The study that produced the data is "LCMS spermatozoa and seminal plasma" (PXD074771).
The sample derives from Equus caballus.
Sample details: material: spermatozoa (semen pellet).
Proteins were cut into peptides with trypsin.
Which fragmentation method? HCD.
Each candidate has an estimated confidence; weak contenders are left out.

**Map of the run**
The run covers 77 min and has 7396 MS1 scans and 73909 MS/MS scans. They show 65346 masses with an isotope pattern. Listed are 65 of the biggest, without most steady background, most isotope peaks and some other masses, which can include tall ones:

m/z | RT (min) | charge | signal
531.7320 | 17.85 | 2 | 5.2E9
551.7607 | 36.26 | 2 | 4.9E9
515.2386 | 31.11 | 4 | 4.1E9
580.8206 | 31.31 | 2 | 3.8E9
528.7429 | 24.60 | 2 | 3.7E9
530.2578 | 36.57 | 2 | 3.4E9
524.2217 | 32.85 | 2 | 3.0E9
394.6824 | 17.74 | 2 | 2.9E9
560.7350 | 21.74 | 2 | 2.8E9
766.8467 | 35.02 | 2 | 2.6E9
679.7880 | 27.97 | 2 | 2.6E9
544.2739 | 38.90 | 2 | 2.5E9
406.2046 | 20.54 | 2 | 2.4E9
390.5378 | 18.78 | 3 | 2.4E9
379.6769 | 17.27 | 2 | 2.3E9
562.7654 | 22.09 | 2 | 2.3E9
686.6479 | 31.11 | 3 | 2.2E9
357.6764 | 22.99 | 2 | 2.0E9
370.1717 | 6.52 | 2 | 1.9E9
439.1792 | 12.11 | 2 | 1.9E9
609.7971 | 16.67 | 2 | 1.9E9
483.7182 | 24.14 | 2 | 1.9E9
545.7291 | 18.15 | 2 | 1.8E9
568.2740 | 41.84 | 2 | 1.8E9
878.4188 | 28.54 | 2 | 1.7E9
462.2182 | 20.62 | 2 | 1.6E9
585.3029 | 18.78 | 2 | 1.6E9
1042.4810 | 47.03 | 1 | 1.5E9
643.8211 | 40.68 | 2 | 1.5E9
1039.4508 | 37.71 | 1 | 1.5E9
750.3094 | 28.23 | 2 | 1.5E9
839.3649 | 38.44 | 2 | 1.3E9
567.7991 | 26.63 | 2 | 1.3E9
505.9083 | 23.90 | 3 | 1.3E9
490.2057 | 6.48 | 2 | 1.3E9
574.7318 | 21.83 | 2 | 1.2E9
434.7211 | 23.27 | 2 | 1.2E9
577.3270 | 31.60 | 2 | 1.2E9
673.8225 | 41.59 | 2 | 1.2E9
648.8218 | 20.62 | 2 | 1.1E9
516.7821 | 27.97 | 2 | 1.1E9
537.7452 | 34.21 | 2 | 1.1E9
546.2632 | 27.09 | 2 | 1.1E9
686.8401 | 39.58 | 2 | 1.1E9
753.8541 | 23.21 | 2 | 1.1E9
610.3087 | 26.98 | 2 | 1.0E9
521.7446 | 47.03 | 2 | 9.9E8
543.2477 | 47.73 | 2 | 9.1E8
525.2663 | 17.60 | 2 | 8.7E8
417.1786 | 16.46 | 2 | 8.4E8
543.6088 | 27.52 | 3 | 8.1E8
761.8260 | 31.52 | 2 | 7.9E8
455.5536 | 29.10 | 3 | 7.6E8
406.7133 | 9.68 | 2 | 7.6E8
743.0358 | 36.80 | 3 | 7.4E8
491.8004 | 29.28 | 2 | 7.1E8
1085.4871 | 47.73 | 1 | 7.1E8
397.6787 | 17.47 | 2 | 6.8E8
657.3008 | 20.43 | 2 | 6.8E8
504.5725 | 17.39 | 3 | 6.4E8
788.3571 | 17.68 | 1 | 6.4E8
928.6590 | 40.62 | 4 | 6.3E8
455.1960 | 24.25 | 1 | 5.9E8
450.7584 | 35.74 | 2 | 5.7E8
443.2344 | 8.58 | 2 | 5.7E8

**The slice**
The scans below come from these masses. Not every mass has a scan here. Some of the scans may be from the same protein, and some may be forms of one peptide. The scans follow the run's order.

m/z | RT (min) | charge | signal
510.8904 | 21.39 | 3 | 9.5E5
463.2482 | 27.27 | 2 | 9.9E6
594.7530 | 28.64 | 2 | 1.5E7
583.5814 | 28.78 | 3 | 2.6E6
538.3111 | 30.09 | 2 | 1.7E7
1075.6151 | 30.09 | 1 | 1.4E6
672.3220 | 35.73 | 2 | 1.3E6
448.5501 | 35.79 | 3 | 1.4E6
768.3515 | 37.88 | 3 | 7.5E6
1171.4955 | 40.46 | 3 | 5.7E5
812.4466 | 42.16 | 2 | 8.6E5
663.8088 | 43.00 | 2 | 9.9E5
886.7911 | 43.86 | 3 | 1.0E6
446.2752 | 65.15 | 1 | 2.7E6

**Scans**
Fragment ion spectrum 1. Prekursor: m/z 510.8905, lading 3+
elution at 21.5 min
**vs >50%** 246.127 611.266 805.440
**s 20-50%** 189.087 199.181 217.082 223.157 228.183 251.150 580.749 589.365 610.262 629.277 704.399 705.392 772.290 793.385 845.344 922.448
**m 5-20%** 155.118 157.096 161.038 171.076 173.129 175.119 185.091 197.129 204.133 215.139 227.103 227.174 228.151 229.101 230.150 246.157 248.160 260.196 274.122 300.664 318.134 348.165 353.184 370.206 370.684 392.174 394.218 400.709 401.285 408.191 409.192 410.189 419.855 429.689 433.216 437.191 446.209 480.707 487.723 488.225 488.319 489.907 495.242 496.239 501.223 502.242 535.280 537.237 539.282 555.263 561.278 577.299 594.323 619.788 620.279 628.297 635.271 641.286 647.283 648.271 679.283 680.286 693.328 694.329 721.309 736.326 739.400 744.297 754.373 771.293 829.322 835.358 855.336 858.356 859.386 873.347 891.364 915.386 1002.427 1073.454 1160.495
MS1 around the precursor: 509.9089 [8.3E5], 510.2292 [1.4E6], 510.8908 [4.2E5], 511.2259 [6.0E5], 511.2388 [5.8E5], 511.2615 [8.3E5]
Top hit: C[Carbamidomethyl]IPSASGHC[Carbamidomethyl]EWAR
Estimated confidence: 0.99
From: NTR domain-containing protein (A0A3Q2H1I2)
Fragment matches: a2 (246.127); y11++ (629.277); y10++ (580.749); y9++ (537.237); y1 (175.119); y10 (1160.495); y5 (721.309); y7 (915.386); y8 (1002.427); y11-H2O++ (620.279); y9 (1073.454); y4 (561.278); y6 (858.356); y6++ (429.689); y2 (246.157); b2 (274.122); y11+++ (419.855)

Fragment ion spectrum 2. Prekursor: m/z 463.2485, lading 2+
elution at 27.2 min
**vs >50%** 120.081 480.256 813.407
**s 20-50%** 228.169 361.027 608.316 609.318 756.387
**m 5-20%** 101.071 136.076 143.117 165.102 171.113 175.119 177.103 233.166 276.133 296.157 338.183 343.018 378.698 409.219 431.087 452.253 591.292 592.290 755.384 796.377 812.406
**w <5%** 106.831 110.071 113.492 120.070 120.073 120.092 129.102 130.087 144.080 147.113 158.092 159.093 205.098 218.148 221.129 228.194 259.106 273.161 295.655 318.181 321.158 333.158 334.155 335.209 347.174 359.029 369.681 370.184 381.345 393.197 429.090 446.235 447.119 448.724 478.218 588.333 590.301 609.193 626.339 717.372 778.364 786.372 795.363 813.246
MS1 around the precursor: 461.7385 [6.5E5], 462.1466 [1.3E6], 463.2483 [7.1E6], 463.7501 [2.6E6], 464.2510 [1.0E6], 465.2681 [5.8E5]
Top hit: LGFQAAYR
Estimated confidence: 0.99
From: NTR domain-containing protein (A0A3Q2H1I2)
Fragment matches: immonium F (120.081); y4 (480.256); y5 (608.316); y3 (409.219); y7 (812.406); b2 (171.113); y1 (175.119); y5-NH3 (591.292); int(GF-CO) (177.103); int(FQ) (276.133); a2 (143.117); immonium Q (101.071); y2 (338.183); y6 (755.384); immonium Y (136.076); int(GF) (205.098); b3 (318.181); int(GFQ) (333.158); y1-NH3 (158.092); y6-NH3++ (369.681); y2-NH3 (321.158); b4 (446.235); int(FQA) (347.174)

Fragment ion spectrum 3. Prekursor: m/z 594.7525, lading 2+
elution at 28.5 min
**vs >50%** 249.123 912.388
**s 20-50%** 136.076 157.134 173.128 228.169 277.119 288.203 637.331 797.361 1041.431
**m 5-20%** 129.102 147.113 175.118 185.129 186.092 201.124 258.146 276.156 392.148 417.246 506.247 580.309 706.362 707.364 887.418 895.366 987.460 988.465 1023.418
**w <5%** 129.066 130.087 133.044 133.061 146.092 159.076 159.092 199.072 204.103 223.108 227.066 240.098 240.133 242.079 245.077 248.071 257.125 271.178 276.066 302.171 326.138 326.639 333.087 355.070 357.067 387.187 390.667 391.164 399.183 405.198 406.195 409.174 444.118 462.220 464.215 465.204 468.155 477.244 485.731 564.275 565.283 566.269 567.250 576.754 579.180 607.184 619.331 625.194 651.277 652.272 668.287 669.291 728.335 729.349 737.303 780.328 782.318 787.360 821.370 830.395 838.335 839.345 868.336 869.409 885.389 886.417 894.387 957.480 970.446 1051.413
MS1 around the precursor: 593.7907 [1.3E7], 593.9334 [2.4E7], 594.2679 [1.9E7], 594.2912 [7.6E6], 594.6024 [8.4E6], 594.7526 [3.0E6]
Top hit: FEDC[Carbamidomethyl]GYELR
Estimated confidence: 0.99
From: NTR domain-containing protein (A0A3Q2H1I2)
Fragment matches: y7 (912.388); a2 (249.123); y6 (797.361); y5 (637.331); b2 (277.119); immonium Y (136.076); y8 (1041.431); y2 (288.203); y1 (175.118); y3 (417.246); b3 (392.148); y4 (580.309); y8-H2O (1023.418); y7-NH3 (895.366); y6-NH3 (780.328); immonium C(cam) (133.044); y6++ (399.183); int(DC[Carbamidomethyl]G) (333.087); y2-NH3 (271.178); int(DC[Carbamidomethyl]) (276.066); int(DC[Carbamidomethyl]-CO) (248.071); int(ED-H2O) (227.066); int(ED) (245.077); int(YEL) (406.195); y6-NH3++ (390.667)

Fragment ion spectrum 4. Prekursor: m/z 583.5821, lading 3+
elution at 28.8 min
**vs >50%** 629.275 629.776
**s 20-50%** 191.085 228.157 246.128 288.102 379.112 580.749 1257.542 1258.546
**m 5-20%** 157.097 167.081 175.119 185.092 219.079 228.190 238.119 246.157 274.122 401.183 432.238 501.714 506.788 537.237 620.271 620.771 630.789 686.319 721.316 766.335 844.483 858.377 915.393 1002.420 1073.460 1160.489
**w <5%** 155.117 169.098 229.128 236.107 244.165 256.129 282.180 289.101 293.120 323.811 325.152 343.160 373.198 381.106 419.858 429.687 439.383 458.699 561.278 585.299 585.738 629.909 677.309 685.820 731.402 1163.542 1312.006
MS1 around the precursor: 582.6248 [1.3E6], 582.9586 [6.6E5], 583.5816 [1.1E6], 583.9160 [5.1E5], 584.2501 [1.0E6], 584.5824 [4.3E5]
Against scan 1, the neutral mass is about 218.07 Da heavier. Shared peaks include that scan's y6++, y7, y8, y9, y9++, y10, y10++ and y11++.
Top hit: SMC[Carbamidomethyl]IPSASGHC[Carbamidomethyl]EWAR
Estimated confidence: 0.99
From: NTR domain-containing protein (A0A3Q2H1I2)
Fragment matches: y11++ isotope (629.776); y11++ (629.275); int(C[Carbamidomethyl]I-CO) (246.128); a2 (191.085); b3 (379.112); y11 isotope (1258.546); y10++ (580.749); y11 (1257.542); y8 (1002.420); y10 (1160.489); b2 (219.079); y9++ (537.237); y5 (721.316); y11-NH3++ (620.771); y7 (915.393); y9 (1073.460); y6 (858.377); y1 (175.119); int(PSA-H2O) (238.119); y11-H2O++ (620.271); int(PS) (185.092); int(C[Carbamidomethyl]I) (274.122); int(PS-CO) (157.097); y2 (246.157); y12++ isotope (686.319); y8++ (501.714); y3 (432.238); int(PS-H2O) (167.081); int(PSA) (256.129); y12++ (685.820); y4 (561.278); int(PSAS) (343.160); y12-NH3++ (677.309); y6++ (429.687); y2-NH3 (229.128)

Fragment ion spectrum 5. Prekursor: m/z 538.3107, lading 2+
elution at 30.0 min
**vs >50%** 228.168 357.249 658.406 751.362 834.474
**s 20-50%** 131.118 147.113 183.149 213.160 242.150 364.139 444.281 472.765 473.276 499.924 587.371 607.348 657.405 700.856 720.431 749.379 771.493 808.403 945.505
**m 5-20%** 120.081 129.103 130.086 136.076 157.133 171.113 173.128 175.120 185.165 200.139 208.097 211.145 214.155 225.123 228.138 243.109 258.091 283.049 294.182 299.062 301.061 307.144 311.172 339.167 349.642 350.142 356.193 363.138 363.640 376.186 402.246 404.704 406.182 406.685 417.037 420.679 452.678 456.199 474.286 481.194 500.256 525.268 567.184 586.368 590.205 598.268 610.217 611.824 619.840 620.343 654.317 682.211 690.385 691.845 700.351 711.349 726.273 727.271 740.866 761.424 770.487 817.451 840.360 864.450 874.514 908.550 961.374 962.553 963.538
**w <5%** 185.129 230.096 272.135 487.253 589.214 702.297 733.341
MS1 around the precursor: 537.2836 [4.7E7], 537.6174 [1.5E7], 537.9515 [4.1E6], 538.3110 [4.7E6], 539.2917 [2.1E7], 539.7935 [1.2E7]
Top hit: IQNIYSPLK
Estimated confidence: 0.99
From: NTR domain-containing protein (A0A3Q2H1I2)
Fragment matches: y7 (834.474); y3 (357.249); b2 (242.150); y5 (607.348); y4 (444.281); y8-NH3 (945.505); y1 (147.113); y8-H2O++ (472.765); y6 (720.431); b3 (356.193); y1-H2O (129.103); b2-NH3 (225.123); y1-NH3 (130.086); y7-NH3 (817.451); a2 (214.155); immonium Y (136.076); b3-NH3 (339.167)

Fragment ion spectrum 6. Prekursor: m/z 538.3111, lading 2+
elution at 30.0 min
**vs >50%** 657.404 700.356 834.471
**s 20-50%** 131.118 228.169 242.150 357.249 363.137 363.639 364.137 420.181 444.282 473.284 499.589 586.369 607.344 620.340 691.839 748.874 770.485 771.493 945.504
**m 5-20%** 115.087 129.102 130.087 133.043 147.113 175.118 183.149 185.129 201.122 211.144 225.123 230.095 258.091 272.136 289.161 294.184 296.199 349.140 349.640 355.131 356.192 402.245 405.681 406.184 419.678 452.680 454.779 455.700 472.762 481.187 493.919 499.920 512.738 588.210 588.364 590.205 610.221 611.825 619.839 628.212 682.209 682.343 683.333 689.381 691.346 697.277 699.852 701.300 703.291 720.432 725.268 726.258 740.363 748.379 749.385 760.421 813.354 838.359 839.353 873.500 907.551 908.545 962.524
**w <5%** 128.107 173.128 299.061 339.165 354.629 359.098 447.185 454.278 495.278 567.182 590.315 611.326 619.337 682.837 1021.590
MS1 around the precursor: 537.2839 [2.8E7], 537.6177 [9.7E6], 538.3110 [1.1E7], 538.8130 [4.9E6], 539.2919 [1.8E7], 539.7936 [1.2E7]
The same precursor as scan 5 and at about the same time. Recurring here: scan 5's b2, b3, y1, y3, y4, y5, y6 and y7.
Top hit: IQNIYSPLK
Estimated confidence: 0.99
From: NTR domain-containing protein (A0A3Q2H1I2)
Fragment matches: y7 (834.471); y3 (357.249); b2 (242.150); y5 (607.344); y8-NH3 (945.504); y4 (444.282); y8-H2O++ (472.762); y1 (147.113); y8 (962.524); y6 (720.432); b3 (356.192); b2-NH3 (225.123); y1-NH3 (130.087); y1-H2O (129.102); b3-NH3 (339.165); y5-NH3 (590.315)

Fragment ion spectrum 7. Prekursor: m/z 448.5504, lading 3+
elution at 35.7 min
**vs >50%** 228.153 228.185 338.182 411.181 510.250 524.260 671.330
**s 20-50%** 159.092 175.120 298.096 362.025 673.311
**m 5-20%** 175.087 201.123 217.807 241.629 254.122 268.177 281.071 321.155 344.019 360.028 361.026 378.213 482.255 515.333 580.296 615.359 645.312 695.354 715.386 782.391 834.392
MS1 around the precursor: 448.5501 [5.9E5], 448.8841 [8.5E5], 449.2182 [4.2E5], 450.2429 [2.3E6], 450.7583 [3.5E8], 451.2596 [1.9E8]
Top hit: C[Carbamidomethyl]HLVYFWYR
Estimated confidence: 0.99
From: NTR domain-containing protein (A0A3Q2H1I2)
Fragment matches: y3 (524.260); b3 (411.181); y2 (338.182); b4 (510.250); y4 (671.330); b2 (298.096); immonium W (159.092); y1 (175.120); b5 (673.311); y2-NH3 (321.155); y3-NH3++ (254.122); y5 (834.392); a4 (482.255)

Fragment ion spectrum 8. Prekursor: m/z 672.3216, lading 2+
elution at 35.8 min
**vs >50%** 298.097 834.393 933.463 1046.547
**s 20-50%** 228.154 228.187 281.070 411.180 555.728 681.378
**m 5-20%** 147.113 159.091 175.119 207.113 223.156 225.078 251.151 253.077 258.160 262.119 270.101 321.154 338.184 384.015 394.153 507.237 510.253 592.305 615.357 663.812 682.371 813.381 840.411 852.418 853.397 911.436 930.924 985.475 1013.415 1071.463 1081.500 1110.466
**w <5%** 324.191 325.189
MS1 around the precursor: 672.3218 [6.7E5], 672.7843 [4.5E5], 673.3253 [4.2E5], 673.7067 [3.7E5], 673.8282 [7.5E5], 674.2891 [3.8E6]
The same neutral mass as scan 7, at another charge and at about the same time. Shared peaks include scan 7's b2, b3, b4, y1, y2 and y5.
Top hit: C[Carbamidomethyl]HLVYFWYR
Estimated confidence: 0.99
From: NTR domain-containing protein (A0A3Q2H1I2)
Fragment matches: b2 (298.097); y7 (1046.547); y6 (933.463); y5 (834.393); b3 (411.180); y1 (175.119); a2 (270.101); parent-NH3++ (663.812); y8++ (592.305); immonium W (159.091); y2 (338.184); int(HL) (251.151); b4 (510.253); y2-NH3 (321.154); int(HL-CO) (223.156); y3-NH3 (507.237)

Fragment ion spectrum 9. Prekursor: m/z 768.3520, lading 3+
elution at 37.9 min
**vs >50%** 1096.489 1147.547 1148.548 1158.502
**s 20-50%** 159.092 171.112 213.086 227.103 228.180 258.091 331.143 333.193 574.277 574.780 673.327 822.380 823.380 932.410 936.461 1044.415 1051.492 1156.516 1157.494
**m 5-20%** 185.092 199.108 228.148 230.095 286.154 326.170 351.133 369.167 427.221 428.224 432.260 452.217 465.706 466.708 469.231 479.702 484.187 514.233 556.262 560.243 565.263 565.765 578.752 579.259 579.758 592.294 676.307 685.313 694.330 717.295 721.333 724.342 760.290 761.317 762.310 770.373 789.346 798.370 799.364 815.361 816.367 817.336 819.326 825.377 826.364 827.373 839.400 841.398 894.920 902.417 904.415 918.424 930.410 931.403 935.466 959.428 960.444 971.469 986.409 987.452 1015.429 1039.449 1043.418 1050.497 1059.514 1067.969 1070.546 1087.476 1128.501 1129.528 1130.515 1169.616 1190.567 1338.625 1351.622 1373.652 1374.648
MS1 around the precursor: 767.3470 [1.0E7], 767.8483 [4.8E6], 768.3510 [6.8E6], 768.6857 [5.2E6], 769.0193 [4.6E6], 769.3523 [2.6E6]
Top hit: IGC[Carbamidomethyl]WRPC[Carbamidomethyl]PEPDLTEC[Carbamidomethyl]VWK
Estimated confidence: 0.99
From: NTR domain-containing protein (A0A3Q2H1I2)
Fragment matches: y9 (1147.547); immonium W (159.092); y2 (333.193); y6 isotope (823.380); y6 (822.380); b9 (1156.516); b2 (171.112); b5 (673.327); b3 (331.143); y9++ (574.277); y7 (935.466); y8 (1050.497); y4 (592.294); y9-NH3++ (565.765); b7 (930.410); y9-H2O (1129.528); y9-NH3 (1130.515); y5 (721.333); b6 (770.373); int(PDL) (326.170); y9-H2O++ (565.263); b7++ (465.706); a7 (902.417); int(GC[Carbamidomethyl]WR) (560.243); y11 isotope (1374.648); y7-NH3 (918.424); int(PDLTE) (556.262); y3 (432.260); int(PC[Carbamidomethyl]PE) (484.187); b9++ (578.752); y11 (1373.652); b8++ (514.233); int(PDLT) (427.221)

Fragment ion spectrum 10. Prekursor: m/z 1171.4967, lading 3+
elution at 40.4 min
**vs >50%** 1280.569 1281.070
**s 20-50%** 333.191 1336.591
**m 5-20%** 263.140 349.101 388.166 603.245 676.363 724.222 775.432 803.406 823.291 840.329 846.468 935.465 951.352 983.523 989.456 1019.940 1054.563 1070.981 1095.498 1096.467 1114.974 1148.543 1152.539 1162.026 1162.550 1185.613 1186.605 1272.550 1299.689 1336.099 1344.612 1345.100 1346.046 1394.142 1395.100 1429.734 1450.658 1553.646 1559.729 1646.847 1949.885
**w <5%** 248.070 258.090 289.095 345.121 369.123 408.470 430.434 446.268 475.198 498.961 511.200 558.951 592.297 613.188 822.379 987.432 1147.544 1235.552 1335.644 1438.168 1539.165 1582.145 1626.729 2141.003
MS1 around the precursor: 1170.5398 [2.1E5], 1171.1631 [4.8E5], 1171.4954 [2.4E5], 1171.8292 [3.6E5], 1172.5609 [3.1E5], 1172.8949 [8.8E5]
Top hit: MGC[Carbamidomethyl]SC[Carbamidomethyl]QVQPC[Carbamidomethyl]IGC[Carbamidomethyl]WRPC[Carbamidomethyl]PEPDLTEC[Carbamidomethyl]VWK as its M+2 isotope
Estimated confidence: 0.90
From: NTR domain-containing protein (A0A3Q2H1I2)
Fragment matches: y20++ isotope (1281.070); y20++ (1280.569); y21-NH3++ isotope (1336.591); y2 (333.191); y21-NH3++ (1336.099); b7 (823.291); b8 (951.352); b3 (349.101); y22++ (1394.142); b6 (724.222); y17++ (1095.498); y7 (935.465); y21++ (1344.612); y9 isotope (1148.543); int(C[Carbamidomethyl]QV) (388.166); int(SC[Carbamidomethyl]QV) (475.198); y9 (1147.544); y6 (822.379); y4 (592.297)

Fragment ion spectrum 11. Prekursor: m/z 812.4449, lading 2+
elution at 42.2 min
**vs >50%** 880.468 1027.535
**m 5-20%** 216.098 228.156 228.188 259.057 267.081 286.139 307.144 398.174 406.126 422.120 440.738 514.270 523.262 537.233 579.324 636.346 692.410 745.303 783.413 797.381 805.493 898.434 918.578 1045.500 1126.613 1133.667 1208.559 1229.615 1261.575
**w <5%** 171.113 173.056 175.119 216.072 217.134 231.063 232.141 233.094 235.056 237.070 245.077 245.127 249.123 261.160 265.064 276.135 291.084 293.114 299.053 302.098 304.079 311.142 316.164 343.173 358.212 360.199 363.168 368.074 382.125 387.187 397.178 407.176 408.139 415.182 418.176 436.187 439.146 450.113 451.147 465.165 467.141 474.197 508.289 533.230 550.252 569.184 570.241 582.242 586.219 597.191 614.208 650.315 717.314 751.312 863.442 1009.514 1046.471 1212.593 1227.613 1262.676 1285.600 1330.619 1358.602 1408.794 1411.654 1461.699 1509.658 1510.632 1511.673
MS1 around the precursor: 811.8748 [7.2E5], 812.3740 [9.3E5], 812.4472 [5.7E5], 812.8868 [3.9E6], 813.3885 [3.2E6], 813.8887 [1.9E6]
Top hit: TNFQSQLLIAGYLR
Estimated confidence: 0.90
From: NTR domain-containing protein (A0A3Q2H1I2)
Fragment matches: y10 (1133.667); b2 (216.098); y7 (805.493); y5 (579.324); y6 (692.410); y8 (918.578); y4 (508.289); b3 (363.168); y1 (175.119); y12 (1408.794); b4-NH3 (474.197)
Likely co-fragmented peptide: IGDEYFTFITEC[Carbamidomethyl]K [z=2] - b2 (171.113); b3 (286.139); y2 (307.144); b4 (415.182); y3 (436.187); y4 (537.233); y5 (650.315); y7 (898.434); y8 (1045.500); y9 (1208.559); y12 (1509.658)

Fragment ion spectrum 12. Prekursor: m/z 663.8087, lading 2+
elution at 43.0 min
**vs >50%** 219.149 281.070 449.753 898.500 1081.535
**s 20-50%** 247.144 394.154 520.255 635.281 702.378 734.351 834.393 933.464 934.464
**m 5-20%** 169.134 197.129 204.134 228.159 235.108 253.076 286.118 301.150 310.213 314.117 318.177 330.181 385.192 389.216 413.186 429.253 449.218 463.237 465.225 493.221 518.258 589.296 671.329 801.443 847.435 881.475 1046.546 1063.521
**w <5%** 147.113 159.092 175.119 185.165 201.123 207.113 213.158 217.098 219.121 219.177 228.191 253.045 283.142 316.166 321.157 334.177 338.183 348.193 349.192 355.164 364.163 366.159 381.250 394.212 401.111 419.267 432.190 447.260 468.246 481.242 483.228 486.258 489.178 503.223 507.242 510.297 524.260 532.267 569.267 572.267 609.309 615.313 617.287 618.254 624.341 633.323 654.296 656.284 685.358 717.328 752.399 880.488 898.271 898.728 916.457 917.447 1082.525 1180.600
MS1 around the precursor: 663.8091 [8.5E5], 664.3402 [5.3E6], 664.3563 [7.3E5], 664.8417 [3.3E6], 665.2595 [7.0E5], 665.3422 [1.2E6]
Relative to scan 8, this peptide measures about 17.03 Da lighter. Recurring here: that scan's y1, y2, y5, y6 and y7. Shifted by that mass: scan 8's b2 to 281.070, b3 to 394.154, b4 to 493.221.
Top hit: C[Pyro-carbamidomethyl]HLVYFWYR
Estimated confidence: 0.75
Runners-up: something else (0.25)
From: NTR domain-containing protein (A0A3Q2H1I2), if the peptide is right
Fragment matches: b2 (281.070); y5 (834.393); b3 (394.154); y6 (933.464); a2 (253.076); y7 (1046.546); y4 (671.329); b4 (493.221); a4 (465.225); y3 (524.260); y1 (175.119); b5 (656.284); a3 (366.159); immonium W (159.092); y2-NH3 (321.157); y2 (338.183); y4-NH3 (654.296)

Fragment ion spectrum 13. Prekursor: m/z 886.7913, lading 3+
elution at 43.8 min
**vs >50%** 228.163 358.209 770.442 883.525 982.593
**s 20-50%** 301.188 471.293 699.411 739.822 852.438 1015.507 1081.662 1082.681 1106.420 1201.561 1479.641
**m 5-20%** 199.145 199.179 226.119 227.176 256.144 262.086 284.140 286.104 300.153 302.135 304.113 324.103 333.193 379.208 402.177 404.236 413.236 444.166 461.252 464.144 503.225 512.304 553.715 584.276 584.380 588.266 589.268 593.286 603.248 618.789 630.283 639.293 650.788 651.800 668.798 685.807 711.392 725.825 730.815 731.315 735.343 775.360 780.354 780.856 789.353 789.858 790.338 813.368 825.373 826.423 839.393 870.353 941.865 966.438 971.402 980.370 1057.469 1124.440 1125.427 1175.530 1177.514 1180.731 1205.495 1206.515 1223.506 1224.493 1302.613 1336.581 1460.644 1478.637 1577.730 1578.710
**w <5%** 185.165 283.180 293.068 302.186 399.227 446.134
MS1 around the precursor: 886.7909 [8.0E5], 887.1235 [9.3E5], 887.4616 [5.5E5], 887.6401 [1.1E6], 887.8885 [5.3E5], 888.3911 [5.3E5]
Top hit: LQHPQTFYC[Carbamidomethyl]TSDVVVIADILGPGK
Estimated confidence: 0.99
From: NTR domain-containing protein (A0A3Q2H1I2)
Fragment matches: y4 (358.209); y10 (982.593); y9 (883.525); y8 (770.442); b12++ (739.822); y11 (1081.662); b8 (1015.507); y3 (301.188); y5 (471.293); y7 (699.411); b7 (852.438); b12 isotope (1479.641); b12 (1478.637); b3 (379.208); b9 (1175.530); b12-NH3++ (731.315); b13++ isotope (789.858); int(C[Carbamidomethyl]TSD) (464.144); y6 (584.380); b13++ (789.353); int(TSD) (304.113); b12-H2O++ (730.815); int(YC[Carbamidomethyl]) (324.103); int(IAD) (300.153); b13-H2O++ isotope (780.856); int(IL) (227.176); int(TSD-H2O) (286.104); b13-H2O++ (780.354); int(C[Carbamidomethyl]T) (262.086); int(VV) (199.145); int(IL-CO) (199.179); int(SDV) (302.135); y12 (1180.731); b9++ (588.266); int(PQ) (226.119); b10-NH3++ (630.283); int(VIAD) (399.227)

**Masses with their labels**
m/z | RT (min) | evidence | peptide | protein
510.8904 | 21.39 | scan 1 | C[Carbamidomethyl]IPSASGHC[Carbamidomethyl]EWAR | NTR domain-containing protein (A0A3Q2H1I2)
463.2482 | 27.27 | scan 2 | LGFQAAYR | NTR domain-containing protein (A0A3Q2H1I2)
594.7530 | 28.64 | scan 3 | FEDC[Carbamidomethyl]GYELR | NTR domain-containing protein (A0A3Q2H1I2)
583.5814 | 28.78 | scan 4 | SMC[Carbamidomethyl]IPSASGHC[Carbamidomethyl]EWAR | NTR domain-containing protein (A0A3Q2H1I2)
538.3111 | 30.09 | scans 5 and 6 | IQNIYSPLK | NTR domain-containing protein (A0A3Q2H1I2)
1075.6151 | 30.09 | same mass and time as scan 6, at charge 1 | IQNIYSPLK | NTR domain-containing protein (A0A3Q2H1I2)
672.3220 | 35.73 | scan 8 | C[Carbamidomethyl]HLVYFWYR | NTR domain-containing protein (A0A3Q2H1I2)
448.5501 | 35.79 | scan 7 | C[Carbamidomethyl]HLVYFWYR | NTR domain-containing protein (A0A3Q2H1I2)
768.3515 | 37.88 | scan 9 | IGC[Carbamidomethyl]WRPC[Carbamidomethyl]PEPDLTEC[Carbamidomethyl]VWK | NTR domain-containing protein (A0A3Q2H1I2)
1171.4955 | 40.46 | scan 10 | MGC[Carbamidomethyl]SC[Carbamidomethyl]QVQPC[Carbamidomethyl]IGC[Carbamidomethyl]WRPC[Carbamidomethyl]PEPDLTEC[Carbamidomethyl]VWK as its M+2 isotope | NTR domain-containing protein (A0A3Q2H1I2)
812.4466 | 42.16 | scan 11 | TNFQSQLLIAGYLR | NTR domain-containing protein (A0A3Q2H1I2)
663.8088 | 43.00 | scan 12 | C[Pyro-carbamidomethyl]HLVYFWYR (uncertain) | NTR domain-containing protein (A0A3Q2H1I2), if the peptide is right
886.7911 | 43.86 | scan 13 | LQHPQTFYC[Carbamidomethyl]TSDVVVIADILGPGK | NTR domain-containing protein (A0A3Q2H1I2)
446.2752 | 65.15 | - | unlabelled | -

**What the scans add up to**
- Scans 1, 2, 3, 4, 5, 6, 7, 8, 9, 10, 11 and 13: 10 peptides of NTR domain-containing protein (A0A3Q2H1I2). These scans cover residues 47-70, 95-126, 135-143, 150-185 and 202-216 of its 240 residues. Scan 12 may belong here too.